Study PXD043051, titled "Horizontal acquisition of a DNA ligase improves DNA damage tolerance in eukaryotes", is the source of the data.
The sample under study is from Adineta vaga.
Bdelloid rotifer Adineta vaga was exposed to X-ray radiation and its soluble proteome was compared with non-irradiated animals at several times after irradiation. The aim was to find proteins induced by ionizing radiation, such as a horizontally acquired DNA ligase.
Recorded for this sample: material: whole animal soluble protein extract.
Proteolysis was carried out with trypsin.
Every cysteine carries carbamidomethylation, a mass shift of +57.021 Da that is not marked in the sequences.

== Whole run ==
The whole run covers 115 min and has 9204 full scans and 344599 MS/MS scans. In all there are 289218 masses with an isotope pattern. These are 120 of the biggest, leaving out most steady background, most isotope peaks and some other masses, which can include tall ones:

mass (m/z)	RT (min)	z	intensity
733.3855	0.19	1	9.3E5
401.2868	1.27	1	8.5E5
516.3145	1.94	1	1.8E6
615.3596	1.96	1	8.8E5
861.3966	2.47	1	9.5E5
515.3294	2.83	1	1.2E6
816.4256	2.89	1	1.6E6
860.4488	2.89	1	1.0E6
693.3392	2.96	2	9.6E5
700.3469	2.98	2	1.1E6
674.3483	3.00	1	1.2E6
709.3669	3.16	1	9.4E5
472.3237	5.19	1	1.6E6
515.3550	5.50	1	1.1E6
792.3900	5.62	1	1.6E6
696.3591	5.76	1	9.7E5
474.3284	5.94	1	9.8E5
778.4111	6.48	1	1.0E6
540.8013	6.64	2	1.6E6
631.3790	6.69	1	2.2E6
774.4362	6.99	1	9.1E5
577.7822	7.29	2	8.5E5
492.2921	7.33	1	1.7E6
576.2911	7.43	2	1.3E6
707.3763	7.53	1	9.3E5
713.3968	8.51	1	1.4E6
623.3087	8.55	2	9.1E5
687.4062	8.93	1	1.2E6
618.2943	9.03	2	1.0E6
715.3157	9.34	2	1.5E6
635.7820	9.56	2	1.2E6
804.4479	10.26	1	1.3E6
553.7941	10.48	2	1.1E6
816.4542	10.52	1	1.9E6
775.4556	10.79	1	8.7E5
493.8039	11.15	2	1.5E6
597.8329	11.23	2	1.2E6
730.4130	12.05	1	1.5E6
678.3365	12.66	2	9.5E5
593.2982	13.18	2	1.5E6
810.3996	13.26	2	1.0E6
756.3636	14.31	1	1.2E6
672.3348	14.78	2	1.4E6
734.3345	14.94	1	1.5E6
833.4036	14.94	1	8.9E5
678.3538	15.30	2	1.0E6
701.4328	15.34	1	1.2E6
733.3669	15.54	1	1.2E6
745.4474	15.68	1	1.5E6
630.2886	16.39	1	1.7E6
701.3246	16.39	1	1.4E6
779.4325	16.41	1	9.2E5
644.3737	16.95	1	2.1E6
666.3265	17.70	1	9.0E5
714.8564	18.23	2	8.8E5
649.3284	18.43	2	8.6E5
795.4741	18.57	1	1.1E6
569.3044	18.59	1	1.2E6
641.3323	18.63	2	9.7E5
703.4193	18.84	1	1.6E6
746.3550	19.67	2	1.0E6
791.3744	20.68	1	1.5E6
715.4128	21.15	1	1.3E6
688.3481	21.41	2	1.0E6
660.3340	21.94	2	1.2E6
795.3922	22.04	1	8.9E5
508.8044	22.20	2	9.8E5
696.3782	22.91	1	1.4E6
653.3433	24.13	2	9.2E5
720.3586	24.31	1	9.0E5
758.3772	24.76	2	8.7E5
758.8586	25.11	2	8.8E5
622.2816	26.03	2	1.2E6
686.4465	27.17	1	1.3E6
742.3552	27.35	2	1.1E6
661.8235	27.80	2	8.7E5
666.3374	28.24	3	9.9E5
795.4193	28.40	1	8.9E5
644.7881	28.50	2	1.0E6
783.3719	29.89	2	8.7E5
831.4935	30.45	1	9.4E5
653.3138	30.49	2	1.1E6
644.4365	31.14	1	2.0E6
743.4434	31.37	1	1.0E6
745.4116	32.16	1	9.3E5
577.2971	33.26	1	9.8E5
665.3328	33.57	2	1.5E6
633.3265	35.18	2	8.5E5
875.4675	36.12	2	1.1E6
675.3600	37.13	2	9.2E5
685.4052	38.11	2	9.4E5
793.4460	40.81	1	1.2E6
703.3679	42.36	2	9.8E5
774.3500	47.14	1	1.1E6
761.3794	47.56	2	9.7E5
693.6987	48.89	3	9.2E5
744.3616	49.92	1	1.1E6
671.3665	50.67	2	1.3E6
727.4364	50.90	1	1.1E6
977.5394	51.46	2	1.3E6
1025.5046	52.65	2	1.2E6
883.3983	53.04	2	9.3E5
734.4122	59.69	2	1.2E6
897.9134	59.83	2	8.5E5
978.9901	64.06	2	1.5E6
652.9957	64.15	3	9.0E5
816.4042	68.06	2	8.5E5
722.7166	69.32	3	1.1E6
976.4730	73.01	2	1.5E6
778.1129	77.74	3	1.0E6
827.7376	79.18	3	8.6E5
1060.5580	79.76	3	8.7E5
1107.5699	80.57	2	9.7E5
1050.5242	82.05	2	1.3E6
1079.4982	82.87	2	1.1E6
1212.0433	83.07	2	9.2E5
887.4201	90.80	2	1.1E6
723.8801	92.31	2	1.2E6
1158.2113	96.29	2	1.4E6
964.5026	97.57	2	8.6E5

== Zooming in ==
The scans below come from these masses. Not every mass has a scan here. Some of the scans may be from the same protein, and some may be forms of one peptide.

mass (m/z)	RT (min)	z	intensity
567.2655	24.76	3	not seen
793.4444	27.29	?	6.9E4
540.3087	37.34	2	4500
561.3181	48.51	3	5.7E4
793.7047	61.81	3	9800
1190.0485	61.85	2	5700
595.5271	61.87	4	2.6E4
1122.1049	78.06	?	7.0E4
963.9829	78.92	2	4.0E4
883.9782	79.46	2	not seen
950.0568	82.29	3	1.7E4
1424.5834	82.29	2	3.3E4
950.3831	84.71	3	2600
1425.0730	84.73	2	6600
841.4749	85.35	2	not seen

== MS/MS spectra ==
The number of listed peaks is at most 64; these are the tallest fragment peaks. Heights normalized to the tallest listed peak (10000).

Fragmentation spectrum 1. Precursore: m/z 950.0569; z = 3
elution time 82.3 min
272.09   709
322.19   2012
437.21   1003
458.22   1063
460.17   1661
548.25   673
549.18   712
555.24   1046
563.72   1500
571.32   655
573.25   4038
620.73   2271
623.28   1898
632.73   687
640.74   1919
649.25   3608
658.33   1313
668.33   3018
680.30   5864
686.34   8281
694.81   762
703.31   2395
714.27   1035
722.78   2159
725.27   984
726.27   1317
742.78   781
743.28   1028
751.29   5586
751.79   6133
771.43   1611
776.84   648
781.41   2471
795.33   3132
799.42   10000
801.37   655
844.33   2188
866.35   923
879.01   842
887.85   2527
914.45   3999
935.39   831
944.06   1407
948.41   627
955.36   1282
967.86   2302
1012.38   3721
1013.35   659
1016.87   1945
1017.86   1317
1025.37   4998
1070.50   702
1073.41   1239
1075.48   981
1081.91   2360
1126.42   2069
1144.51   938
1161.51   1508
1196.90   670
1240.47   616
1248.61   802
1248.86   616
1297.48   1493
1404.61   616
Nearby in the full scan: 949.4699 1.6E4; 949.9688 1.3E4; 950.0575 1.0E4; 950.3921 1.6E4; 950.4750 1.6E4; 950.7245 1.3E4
Suggested sequence: LSEQDLIDCSWGFGNNGCDGGEDFR
Estimated probability: 0.99
From: Counting factor associated protein D (OKA104_LOCUS10336, A0A818SXS0, Adineta steineri)
Assignments: 322.19 y2 | 437.21 y3 | 623.28 y5 | 680.30 y6 | 795.33 y7 | 955.36 y8 | 1012.38 y9 | 1126.42 y10 | 563.72 y10++ | 1240.47 y11 | 620.73 y11++ | 1297.48 y12 | 649.25 y12++ | 722.78 y13++ | 751.29 y14++ | 844.33 y15++ | 887.85 y16++ | 967.86 y17++ | 1025.37 y18++ | 1081.91 y19++ | 458.22 b4 | 573.25 b5 | 686.34 b6 | 799.42 b7 | 914.45 b8 | 1161.51 b10 | 1404.61 b12 | 548.25 y4-H2O | 640.74 y12-NH3++ | 714.27 y13-NH3++ | 742.78 y14-NH3++ | 1016.87 y18-NH3++ | 1073.41 y19-NH3++ | 555.24 b5-H2O | 668.33 b6-H2O | 781.41 b7-H2O | 771.43 a7 | 944.06 parent-H2O+++ | 460.17 int. SEQD | 549.18 int. DCSW | 743.28 y14-NH3++ isotope | 751.79 y14++ isotope

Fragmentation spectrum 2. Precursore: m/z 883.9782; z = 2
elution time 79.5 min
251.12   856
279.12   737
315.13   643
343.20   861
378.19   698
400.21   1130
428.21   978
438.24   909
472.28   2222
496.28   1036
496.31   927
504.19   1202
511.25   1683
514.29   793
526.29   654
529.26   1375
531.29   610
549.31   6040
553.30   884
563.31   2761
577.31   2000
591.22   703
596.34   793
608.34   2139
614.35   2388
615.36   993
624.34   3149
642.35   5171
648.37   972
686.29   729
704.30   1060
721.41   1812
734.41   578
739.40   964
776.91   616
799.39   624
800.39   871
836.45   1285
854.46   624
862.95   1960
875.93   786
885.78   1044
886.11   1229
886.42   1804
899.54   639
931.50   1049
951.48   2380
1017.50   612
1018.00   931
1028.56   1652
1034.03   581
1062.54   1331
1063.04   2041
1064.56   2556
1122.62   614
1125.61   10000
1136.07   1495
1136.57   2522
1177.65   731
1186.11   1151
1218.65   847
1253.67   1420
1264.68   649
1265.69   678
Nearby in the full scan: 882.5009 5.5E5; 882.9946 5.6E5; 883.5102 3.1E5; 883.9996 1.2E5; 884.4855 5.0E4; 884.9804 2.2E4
Suggested sequence: TLIGEGAPPPWVPFGTK
Estimated probability: 0.90
From: Tudor domain-containing protein (JYZ213_LOCUS43982, A0A815TSP0, Adineta steineri)
Assignments: 549.31 y5 | 648.37 y6 | 931.50 y8 | 1028.56 y9 | 1125.61 y10 | 563.31 y10++ | 1253.67 y12 | 776.91 y15++ | 514.29 b5 | 642.35 b7 | 739.40 b8 | 836.45 b9 | 1218.65 b12 | 496.28 b5-H2O | 553.30 b6-H2O | 624.34 b7-H2O | 614.35 a7 | 315.13 int. GEGA | 577.31 int. PPPWV

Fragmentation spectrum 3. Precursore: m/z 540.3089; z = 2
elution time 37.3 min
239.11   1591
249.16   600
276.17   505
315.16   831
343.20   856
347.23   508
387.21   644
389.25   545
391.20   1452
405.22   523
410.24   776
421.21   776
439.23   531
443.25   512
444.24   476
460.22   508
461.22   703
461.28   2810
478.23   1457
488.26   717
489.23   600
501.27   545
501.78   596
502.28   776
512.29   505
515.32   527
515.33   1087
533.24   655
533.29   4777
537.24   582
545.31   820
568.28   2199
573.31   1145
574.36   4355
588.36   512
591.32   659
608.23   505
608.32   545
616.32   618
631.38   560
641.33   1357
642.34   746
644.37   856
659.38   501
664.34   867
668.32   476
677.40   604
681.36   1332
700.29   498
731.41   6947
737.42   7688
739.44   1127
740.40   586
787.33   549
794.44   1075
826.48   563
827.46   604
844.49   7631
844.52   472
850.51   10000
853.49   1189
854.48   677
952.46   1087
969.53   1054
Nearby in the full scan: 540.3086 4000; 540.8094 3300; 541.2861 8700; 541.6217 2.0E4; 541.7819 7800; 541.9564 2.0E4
Suggested sequence: TQIYINSIK
Estimated probability: 0.80
Alternatives: TQLYINSIK 0.10
From: RRM domain-containing protein (EDS130_LOCUS15782, A0A814QJE4, Adineta ricciae)
Assignments (best match): 347.23 y3 | 461.28 y4 | 574.36 y5 | 737.42 y6 | 850.51 y7 | 343.20 b3 | 443.25 y4-H2O | 444.24 y4-NH3 | 488.26 b4-H2O | 489.23 b4-NH3 | 391.20 int. YIN | 405.22 int. QIY | 478.23 int. YINS

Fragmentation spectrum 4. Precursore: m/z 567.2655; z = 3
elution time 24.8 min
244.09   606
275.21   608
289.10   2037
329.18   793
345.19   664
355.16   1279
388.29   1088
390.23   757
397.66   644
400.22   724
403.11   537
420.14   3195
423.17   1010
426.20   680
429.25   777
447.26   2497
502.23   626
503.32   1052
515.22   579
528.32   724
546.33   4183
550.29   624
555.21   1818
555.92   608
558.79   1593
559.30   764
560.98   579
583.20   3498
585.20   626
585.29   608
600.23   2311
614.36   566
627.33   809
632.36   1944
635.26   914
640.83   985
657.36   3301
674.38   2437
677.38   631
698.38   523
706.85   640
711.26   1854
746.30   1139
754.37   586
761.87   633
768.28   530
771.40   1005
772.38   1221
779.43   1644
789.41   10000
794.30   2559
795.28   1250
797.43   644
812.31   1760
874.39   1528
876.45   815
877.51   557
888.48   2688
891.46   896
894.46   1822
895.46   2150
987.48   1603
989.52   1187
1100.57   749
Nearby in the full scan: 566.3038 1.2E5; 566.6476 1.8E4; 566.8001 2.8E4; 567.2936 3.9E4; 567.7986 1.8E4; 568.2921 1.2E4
Suggested sequence: unassigned

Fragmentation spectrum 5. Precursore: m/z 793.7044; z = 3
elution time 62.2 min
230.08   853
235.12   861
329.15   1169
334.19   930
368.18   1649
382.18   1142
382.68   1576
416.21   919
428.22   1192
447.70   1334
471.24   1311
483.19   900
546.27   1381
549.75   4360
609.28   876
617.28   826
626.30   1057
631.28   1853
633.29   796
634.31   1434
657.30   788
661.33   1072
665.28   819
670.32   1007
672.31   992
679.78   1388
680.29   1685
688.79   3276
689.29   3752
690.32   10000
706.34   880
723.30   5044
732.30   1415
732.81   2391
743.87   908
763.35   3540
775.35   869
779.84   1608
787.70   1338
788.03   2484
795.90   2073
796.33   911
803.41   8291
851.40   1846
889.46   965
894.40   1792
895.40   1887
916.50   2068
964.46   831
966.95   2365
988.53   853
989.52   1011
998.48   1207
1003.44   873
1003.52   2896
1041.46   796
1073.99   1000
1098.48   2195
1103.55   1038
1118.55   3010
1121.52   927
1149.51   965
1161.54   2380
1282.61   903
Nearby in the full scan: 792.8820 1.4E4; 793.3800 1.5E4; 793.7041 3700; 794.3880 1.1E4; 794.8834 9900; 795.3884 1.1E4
Suggested sequence: HPVHYEMFGYDSLIGSHFDK
Estimated probability: 0.99
From: Counting factor associated protein D (OKA104_LOCUS10336, A0A818SXS0, Adineta steineri)
Assignments: 546.27 y4 | 633.29 y5 | 690.32 y6 | 803.41 y7 | 916.50 y8 | 1003.52 y9 | 1118.55 y10 | 1121.52 y19++ | 235.12 b2 | 334.19 b3 | 471.24 b4 | 634.31 b5 | 763.35 b6 | 382.18 b6++ | 894.40 b7 | 447.70 b7++ | 1041.46 b8 | 1098.48 b9 | 549.75 b9++ | 631.28 b10++ | 688.79 b11++ | 732.30 b12++ | 672.31 y6-H2O | 679.78 b11-H2O++ | 723.30 b12-H2O++ | 779.84 b13-H2O++ | 787.70 parent-H2O+++ | 788.03 parent-NH3+++ | 483.19 int. FGYD | 626.30 int. PVHYE | 680.29 b11-H2O++ isotope | 689.29 b11++ isotope | 732.81 b12++ isotope | 895.40 b7 isotope

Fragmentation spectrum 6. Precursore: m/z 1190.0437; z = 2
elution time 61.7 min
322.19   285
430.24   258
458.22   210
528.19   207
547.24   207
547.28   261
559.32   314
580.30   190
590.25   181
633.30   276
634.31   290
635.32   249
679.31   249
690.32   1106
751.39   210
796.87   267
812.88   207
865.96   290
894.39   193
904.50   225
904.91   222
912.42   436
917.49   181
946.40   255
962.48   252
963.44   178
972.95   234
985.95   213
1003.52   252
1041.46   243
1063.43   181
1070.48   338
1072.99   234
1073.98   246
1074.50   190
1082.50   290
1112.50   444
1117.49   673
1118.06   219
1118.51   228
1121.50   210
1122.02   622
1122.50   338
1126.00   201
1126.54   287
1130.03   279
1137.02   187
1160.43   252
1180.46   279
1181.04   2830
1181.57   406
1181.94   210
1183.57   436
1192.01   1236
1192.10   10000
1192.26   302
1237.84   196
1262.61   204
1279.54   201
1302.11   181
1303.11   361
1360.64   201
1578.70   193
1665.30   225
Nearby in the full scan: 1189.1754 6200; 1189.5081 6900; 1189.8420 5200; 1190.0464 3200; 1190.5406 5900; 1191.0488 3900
Same neutral mass as scan 5, in a different charge state and at about the same time. Shared peaks include that scan's b5, b7, b8, y5, y6, y9 and y19++.
Suggested sequence: HPVHYEMFGYDSLIGSHFDK
Estimated probability: 0.90
From: Counting factor associated protein D (OKA104_LOCUS10336, A0A818SXS0, Adineta steineri)
Assignments: 633.30 y5 | 690.32 y6 | 1003.52 y9 | 1072.99 y18++ | 1121.50 y19++ | 634.31 b5 | 894.39 b7 | 1041.46 b8 | 985.95 b17++ | 946.40 y16-NH3++ | 1112.50 y19-H2O++ | 1181.04 parent-H2O++

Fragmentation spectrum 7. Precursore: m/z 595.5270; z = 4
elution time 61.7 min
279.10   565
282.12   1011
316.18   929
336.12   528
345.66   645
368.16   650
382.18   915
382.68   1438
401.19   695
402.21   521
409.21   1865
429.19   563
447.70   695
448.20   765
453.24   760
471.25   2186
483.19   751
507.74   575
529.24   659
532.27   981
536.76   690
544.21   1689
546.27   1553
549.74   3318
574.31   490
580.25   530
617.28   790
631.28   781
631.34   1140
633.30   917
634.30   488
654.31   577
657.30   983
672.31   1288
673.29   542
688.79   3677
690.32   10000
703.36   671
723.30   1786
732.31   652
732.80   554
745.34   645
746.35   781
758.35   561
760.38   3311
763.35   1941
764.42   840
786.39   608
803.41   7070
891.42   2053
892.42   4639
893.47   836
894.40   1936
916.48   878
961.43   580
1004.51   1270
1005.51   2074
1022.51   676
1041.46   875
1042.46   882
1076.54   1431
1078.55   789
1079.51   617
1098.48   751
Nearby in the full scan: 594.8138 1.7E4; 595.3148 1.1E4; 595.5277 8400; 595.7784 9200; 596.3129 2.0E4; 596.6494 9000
The same neutral mass as scan 6, in a different charge state and at about the same time. The peaks in common include scan 6's b7, b8, y5 and y6.
Suggested sequence: HPVHYEMFGYDSLIGSHFDK
Estimated probability: 0.99
From: Counting factor associated protein D (OKA104_LOCUS10336, A0A818SXS0, Adineta steineri)
Assignments: 409.21 y3 | 546.27 y4 | 633.30 y5 | 690.32 y6 | 345.66 y6++ | 803.41 y7 | 402.21 y7++ | 916.48 y8 | 471.25 b4 | 763.35 b6 | 382.18 b6++ | 894.40 b7 | 447.70 b7++ | 1041.46 b8 | 1098.48 b9 | 549.74 b9++ | 631.28 b10++ | 688.79 b11++ | 732.31 b12++ | 529.24 y4-NH3 | 672.31 y6-H2O | 673.29 y6-NH3 | 316.18 b3-H2O | 453.24 b4-H2O | 745.34 b6-H2O | 723.30 b12-H2O++ | 279.10 int. YD | 282.12 int. GSH | 336.12 int. GYD | 483.19 int. FGYD | 448.20 b7++ isotope | 1042.46 b8 isotope
Probably mixed in: IAIMEVDLER [z=2] - 532.27 y4 | 631.34 y5 | 760.38 y6 | 891.42 y7 | 1004.51 y8

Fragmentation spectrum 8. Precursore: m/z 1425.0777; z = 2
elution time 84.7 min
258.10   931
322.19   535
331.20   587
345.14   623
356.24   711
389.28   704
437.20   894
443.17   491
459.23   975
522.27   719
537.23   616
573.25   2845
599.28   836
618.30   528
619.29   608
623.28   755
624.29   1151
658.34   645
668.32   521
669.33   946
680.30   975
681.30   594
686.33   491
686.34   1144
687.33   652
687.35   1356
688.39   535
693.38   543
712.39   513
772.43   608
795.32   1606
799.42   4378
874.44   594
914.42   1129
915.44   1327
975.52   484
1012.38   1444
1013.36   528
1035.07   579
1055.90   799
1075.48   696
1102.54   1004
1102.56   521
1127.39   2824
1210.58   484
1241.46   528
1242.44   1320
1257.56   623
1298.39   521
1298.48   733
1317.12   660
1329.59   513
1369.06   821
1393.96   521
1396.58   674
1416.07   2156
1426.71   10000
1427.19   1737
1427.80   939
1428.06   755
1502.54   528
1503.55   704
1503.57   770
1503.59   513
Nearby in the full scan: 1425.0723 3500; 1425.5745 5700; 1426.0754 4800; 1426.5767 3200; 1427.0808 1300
Compared with scan 1, this peptide measures about 0.99 Da heavier. Shared peaks include scan 1's b5, b6, b7, y2, y5, y6, y7 and y9. Shifted by that mass: that scan's y10 to 1127.39, y11 to 1241.46, y12 to 1298.48.
Suggested sequence: LSEQDLIDCSWGFGNN(deam)GCDGGEDFR
Estimated probability: 0.98
From: Counting factor associated protein D (OKA104_LOCUS10336, A0A818SXS0, Adineta steineri)
Assignments: 322.19 y2 | 623.28 y5 | 680.30 y6 | 795.32 y7 | 1012.38 y9 | 1127.39 y10 | 1241.46 y11 | 1298.48 y12 | 1502.54 y14 | 573.25 b5 | 686.34 b6 | 799.42 b7 | 668.32 b6-H2O | 1329.59 b11-H2O | 658.34 a6 | 1416.07 parent-H2O++ | 1503.55 y14 isotope

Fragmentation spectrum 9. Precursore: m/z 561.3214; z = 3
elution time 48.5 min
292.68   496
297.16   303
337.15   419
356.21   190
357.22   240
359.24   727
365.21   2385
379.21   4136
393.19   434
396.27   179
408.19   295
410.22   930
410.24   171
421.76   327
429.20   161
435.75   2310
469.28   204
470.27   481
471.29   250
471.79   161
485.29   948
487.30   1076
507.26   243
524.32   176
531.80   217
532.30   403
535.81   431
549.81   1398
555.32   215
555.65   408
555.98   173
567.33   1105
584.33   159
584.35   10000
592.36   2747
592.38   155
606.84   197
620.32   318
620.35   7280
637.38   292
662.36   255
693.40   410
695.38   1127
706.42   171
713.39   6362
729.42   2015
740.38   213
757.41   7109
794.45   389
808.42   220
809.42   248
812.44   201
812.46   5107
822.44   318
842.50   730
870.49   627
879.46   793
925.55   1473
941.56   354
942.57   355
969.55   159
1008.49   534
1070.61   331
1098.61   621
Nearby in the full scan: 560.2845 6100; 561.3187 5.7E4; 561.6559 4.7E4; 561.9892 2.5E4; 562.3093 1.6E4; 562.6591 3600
Suggested sequence: LPYIPEVLTIPDPSK
Estimated probability: 0.45
Assignments: 757.41 y7 | 379.21 y7++ | 870.49 y8 | 435.75 y8++ | 969.55 y9 | 485.29 y9++ | 1098.61 y10 | 549.81 y10++ | 487.30 b4 | 584.35 b5 | 713.39 b6 | 812.46 b7 | 925.55 b8 | 429.20 y4-NH3 | 740.38 y7-NH3 | 469.28 b4-H2O | 695.38 b6-H2O | 794.45 b7-H2O | 555.32 parent-H2O+++ | 555.65 parent-H2O+++ isotope

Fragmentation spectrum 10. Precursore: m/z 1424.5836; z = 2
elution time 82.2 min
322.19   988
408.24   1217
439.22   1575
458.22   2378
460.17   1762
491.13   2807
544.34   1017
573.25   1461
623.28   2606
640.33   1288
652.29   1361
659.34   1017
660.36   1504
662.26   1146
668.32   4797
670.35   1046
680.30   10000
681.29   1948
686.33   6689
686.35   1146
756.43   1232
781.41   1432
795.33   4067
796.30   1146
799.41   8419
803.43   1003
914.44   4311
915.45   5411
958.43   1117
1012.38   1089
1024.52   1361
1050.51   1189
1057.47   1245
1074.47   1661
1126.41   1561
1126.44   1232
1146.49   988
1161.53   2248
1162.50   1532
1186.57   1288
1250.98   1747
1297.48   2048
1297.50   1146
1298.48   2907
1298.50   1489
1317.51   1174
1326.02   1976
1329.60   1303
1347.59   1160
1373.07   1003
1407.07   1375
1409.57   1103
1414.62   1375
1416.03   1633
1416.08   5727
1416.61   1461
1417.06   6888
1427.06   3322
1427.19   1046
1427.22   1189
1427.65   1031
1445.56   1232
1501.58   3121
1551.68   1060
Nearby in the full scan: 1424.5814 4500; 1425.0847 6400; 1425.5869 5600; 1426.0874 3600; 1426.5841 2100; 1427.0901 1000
Same neutral mass as scan 1, at another charge and at about the same time. The peaks in common include that scan's b10, y2, y5, y6, y7, y9, y10 and y12.
Suggested sequence: LSEQDLIDCSWGFGNNGCDGGEDFR
Estimated probability: 0.99
From: Counting factor associated protein D (OKA104_LOCUS10336, A0A818SXS0, Adineta steineri)
Assignments: 322.19 y2 | 623.28 y5 | 680.30 y6 | 795.33 y7 | 1012.38 y9 | 1126.41 y10 | 1297.48 y12 | 1501.58 y14 | 458.22 b4 | 573.25 b5 | 686.33 b6 | 799.41 b7 | 914.44 b8 | 1074.47 b9 | 1161.53 b10 | 1347.59 b11 | 1551.68 b13 | 1250.98 y22-H2O++ | 668.32 b6-H2O | 781.41 b7-H2O | 1057.47 b9-NH3 | 1329.60 b11-H2O | 1416.08 parent-NH3++ | 460.17 int. SEQD | 1298.48 y12 isotope

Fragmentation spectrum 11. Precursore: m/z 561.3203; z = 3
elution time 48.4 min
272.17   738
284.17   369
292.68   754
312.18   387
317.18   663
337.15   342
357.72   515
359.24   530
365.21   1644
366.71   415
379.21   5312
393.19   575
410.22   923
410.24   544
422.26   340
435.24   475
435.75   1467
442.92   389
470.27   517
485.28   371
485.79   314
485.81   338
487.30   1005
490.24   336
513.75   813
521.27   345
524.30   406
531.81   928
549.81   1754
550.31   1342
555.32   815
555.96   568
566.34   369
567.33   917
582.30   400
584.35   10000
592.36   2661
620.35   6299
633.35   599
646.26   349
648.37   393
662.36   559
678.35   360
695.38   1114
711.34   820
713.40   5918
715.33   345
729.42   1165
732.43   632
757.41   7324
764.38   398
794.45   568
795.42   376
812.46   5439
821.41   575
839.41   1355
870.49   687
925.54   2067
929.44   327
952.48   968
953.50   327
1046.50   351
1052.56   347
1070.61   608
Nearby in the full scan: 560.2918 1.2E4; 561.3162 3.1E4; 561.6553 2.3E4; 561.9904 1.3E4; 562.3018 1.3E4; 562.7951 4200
Suggested sequence: LPYIPEVLTIPDPSK
Estimated probability: 0.40
Alternatives: LPYIPEVTLIPDPSK 0.15
Assignments (best match): 757.41 y7 | 379.21 y7++ | 870.49 y8 | 435.75 y8++ | 485.28 y9++ | 549.81 y10++ | 487.30 b4 | 584.35 b5 | 713.40 b6 | 812.46 b7 | 925.54 b8 | 566.34 b5-H2O | 695.38 b6-H2O | 794.45 b7-H2O | 555.32 parent-H2O+++

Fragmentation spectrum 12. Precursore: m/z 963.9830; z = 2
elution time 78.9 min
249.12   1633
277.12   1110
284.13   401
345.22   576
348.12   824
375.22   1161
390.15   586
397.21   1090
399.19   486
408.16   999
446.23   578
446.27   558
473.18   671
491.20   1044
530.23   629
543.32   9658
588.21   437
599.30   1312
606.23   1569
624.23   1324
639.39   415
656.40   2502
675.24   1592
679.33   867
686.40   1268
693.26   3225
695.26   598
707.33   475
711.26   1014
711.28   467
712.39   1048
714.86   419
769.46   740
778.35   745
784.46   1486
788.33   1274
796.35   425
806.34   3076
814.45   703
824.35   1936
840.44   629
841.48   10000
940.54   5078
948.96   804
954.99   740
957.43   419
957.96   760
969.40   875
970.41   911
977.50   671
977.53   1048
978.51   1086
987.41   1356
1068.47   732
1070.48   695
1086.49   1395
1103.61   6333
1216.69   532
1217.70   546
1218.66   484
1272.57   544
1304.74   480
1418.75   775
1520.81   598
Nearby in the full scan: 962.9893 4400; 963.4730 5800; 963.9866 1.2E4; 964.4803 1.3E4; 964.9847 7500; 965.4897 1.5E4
Suggested sequence: EFMTDSIYVGQLPADIK
Estimated probability: 0.99
From: RRM domain-containing protein (EDS130_LOCUS15782, A0A814QJE4, Adineta ricciae)
Assignments: 375.22 y3 | 446.27 y4 | 543.32 y5 | 656.40 y6 | 784.46 y7 | 841.48 y8 | 940.54 y9 | 1103.61 y10 | 1216.69 y11 | 1418.75 y13 | 277.12 b2 | 408.16 b3 | 624.23 b5 | 711.26 b6 | 824.35 b7 | 987.41 b8 | 1086.49 b9 | 390.15 b3-H2O | 491.20 b4-H2O | 606.23 b5-H2O | 693.26 b6-H2O | 806.34 b7-H2O | 969.40 b8-H2O | 1068.47 b9-H2O | 249.12 a2 | 796.35 a7 | 284.13 int. PAD | 348.12 int. MTD | 397.21 int. LPAD | 970.41 b8-H2O isotope | 1217.70 y11 isotope

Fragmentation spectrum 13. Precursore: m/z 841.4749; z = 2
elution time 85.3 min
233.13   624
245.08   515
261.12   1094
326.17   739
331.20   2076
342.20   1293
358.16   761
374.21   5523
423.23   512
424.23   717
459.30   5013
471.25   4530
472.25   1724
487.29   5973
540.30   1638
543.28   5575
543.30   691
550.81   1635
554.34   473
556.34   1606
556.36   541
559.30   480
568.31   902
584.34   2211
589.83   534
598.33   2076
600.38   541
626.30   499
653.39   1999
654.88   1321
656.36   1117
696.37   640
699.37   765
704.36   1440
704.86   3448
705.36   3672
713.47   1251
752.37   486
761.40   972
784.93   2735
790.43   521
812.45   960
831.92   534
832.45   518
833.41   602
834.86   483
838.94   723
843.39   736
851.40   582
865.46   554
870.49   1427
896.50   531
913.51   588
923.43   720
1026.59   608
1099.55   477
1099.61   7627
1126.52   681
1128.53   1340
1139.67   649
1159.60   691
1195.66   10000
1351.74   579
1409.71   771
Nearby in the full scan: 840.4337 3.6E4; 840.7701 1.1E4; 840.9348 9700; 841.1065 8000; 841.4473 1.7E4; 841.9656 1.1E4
Suggested sequence: LPYIPEVTLIPDPSK
Estimated probability: 0.99
From: Uncharacterized protein (XAT740_LOCUS5783, A0A813WTL5, Adineta ricciae)
Assignments: 331.20 y3 | 543.28 y5 | 656.36 y6 | 870.49 y8 | 1195.66 y11 | 598.33 y11++ | 654.88 y12++ | 784.93 y14++ | 374.21 b3 | 487.29 b4 | 584.34 b5 | 812.45 b7 | 913.51 b8 | 1026.59 b9 | 1139.67 b10 | 1351.74 b12 | 589.83 y11-NH3++ | 459.30 a4 | 233.13 int. PY-CO | 261.12 int. PY | 326.17 int. PEV | 423.23 int. IPDP | 540.30 int. PEVTL | 653.39 int. PEVTLI | 699.37 int. PYIPEV

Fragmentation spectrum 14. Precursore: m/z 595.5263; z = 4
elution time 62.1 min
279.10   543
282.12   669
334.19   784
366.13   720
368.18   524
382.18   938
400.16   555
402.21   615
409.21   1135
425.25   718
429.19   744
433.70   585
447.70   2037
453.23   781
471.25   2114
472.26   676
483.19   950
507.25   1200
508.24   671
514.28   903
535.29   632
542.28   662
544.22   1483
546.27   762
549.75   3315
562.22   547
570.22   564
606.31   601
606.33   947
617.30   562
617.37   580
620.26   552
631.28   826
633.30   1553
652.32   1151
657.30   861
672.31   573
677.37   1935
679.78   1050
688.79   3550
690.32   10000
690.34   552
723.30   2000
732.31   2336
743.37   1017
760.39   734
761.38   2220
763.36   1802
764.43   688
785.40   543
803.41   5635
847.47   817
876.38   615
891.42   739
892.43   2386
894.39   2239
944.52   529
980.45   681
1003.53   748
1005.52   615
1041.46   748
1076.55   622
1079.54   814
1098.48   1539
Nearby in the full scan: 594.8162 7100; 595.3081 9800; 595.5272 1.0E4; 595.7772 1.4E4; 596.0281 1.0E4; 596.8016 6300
Same precursor as scan 7 and at about the same time. Recurring here: scan 7's b11++, b12++, y3, y4, y5, y6, y7 and y7++.
Suggested sequence: HPVHYEMFGYDSLIGSHFDK
Estimated probability: 0.99
From: Counting factor associated protein D (OKA104_LOCUS10336, A0A818SXS0, Adineta steineri)
Assignments: 409.21 y3 | 546.27 y4 | 633.30 y5 | 690.32 y6 | 803.41 y7 | 402.21 y7++ | 1003.53 y9 | 743.37 y13++ | 334.19 b3 | 471.25 b4 | 763.36 b6 | 382.18 b6++ | 894.39 b7 | 447.70 b7++ | 1041.46 b8 | 1098.48 b9 | 549.75 b9++ | 631.28 b10++ | 688.79 b11++ | 732.31 b12++ | 672.31 y6-H2O | 785.40 y7-H2O | 453.23 b4-H2O | 876.38 b7-H2O | 679.78 b11-H2O++ | 723.30 b12-H2O++ | 366.13 int. YDS | 400.16 int. HFD | 429.19 int. GSHF | 483.19 int. FGYD

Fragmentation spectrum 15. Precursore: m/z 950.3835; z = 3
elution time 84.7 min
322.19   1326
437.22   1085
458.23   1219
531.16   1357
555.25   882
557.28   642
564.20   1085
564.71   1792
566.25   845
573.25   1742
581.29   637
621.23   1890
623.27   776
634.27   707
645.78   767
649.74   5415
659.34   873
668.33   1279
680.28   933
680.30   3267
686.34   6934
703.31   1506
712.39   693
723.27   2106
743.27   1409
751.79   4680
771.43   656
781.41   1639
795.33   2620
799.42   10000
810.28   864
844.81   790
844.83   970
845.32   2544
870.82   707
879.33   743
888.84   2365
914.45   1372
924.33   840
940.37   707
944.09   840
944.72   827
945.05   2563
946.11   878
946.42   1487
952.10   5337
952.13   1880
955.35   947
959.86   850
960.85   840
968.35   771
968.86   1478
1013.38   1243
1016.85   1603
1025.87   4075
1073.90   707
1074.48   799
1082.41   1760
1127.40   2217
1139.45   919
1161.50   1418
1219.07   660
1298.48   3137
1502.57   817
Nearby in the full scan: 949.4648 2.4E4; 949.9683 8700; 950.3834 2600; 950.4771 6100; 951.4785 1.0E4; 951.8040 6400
Same neutral mass as scan 8, in a different charge state and at about the same time. Shared peaks include that scan's b7, y2, y5, y6, y7, y10, y12 and y14.
Suggested sequence: LSEQDLIDCSWGFGNN(deam)GCDGGEDFR
Estimated probability: 0.75
From: Counting factor associated protein D (OKA104_LOCUS10336, A0A818SXS0, Adineta steineri), if the peptide is right
Assignments: 322.19 y2 | 437.22 y3 | 566.25 y4 | 623.27 y5 | 680.30 y6 | 795.33 y7 | 955.35 y8 | 1127.40 y10 | 564.20 y10++ | 621.23 y11++ | 1298.48 y12 | 649.74 y12++ | 723.27 y13++ | 1502.57 y14 | 751.79 y14++ | 844.83 y15++ | 968.35 y17++ | 1025.87 y18++ | 1082.41 y19++ | 458.23 b4 | 573.25 b5 | 686.34 b6 | 799.42 b7 | 914.45 b8 | 1074.48 b9 | 1161.50 b10 | 743.27 y14-NH3++ | 879.33 y16-H2O++ | 959.86 y17-NH3++ | 1016.85 y18-H2O++ | 1073.90 y19-NH3++ | 555.25 b5-H2O | 668.33 b6-H2O | 781.41 b7-H2O | 771.43 a7 | 944.72 parent-NH3+++

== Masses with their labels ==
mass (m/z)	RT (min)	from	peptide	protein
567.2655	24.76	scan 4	unassigned	-
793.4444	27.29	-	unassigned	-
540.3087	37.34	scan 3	TQIYINSIK (I or L uncertain)	RRM domain-containing protein (A0A814QJE4)
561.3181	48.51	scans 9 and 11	LPYIPEVLTIPDPSK (only a guess)	-
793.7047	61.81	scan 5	HPVHYEMFGYDSLIGSHFDK	Counting factor associated protein D (A0A818SXS0)
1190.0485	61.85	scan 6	HPVHYEMFGYDSLIGSHFDK	Counting factor associated protein D (A0A818SXS0)
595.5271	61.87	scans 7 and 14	HPVHYEMFGYDSLIGSHFDK	Counting factor associated protein D (A0A818SXS0)
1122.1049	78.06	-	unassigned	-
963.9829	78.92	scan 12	EFMTDSIYVGQLPADIK	RRM domain-containing protein (A0A814QJE4)
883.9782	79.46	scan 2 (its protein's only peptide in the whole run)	TLIGEGAPPPWVPFGTK	Tudor domain-containing protein (A0A815TSP0) (rests on one peptide)
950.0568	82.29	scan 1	LSEQDLIDCSWGFGNNGCDGGEDFR	Counting factor associated protein D (A0A818SXS0)
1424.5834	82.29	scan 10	LSEQDLIDCSWGFGNNGCDGGEDFR	Counting factor associated protein D (A0A818SXS0)
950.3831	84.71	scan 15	LSEQDLIDCSWGFGNN(deam)GCDGGEDFR (uncertain)	Counting factor associated protein D (A0A818SXS0), if the peptide is right
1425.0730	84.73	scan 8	LSEQDLIDCSWGFGNN(deam)GCDGGEDFR	Counting factor associated protein D (A0A818SXS0)
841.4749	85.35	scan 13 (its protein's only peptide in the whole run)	LPYIPEVTLIPDPSK	Uncharacterized protein (A0A813WTL5) (rests on one peptide)

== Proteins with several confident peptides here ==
- Scans 1, 5, 6, 7, 8, 10 and 14: 2 peptides of Counting factor associated protein D (OKA104_LOCUS10336, A0A818SXS0, Adineta steineri). These scans cover residues 164-183 and 378-402 of its 550 residues. Scan 15 may belong here too.
- Scans 3 and 12: 2 peptides of RRM domain-containing protein (EDS130_LOCUS15782, A0A814QJE4, Adineta ricciae). These scans cover residues 103-119 and 679-687 of its 875 residues.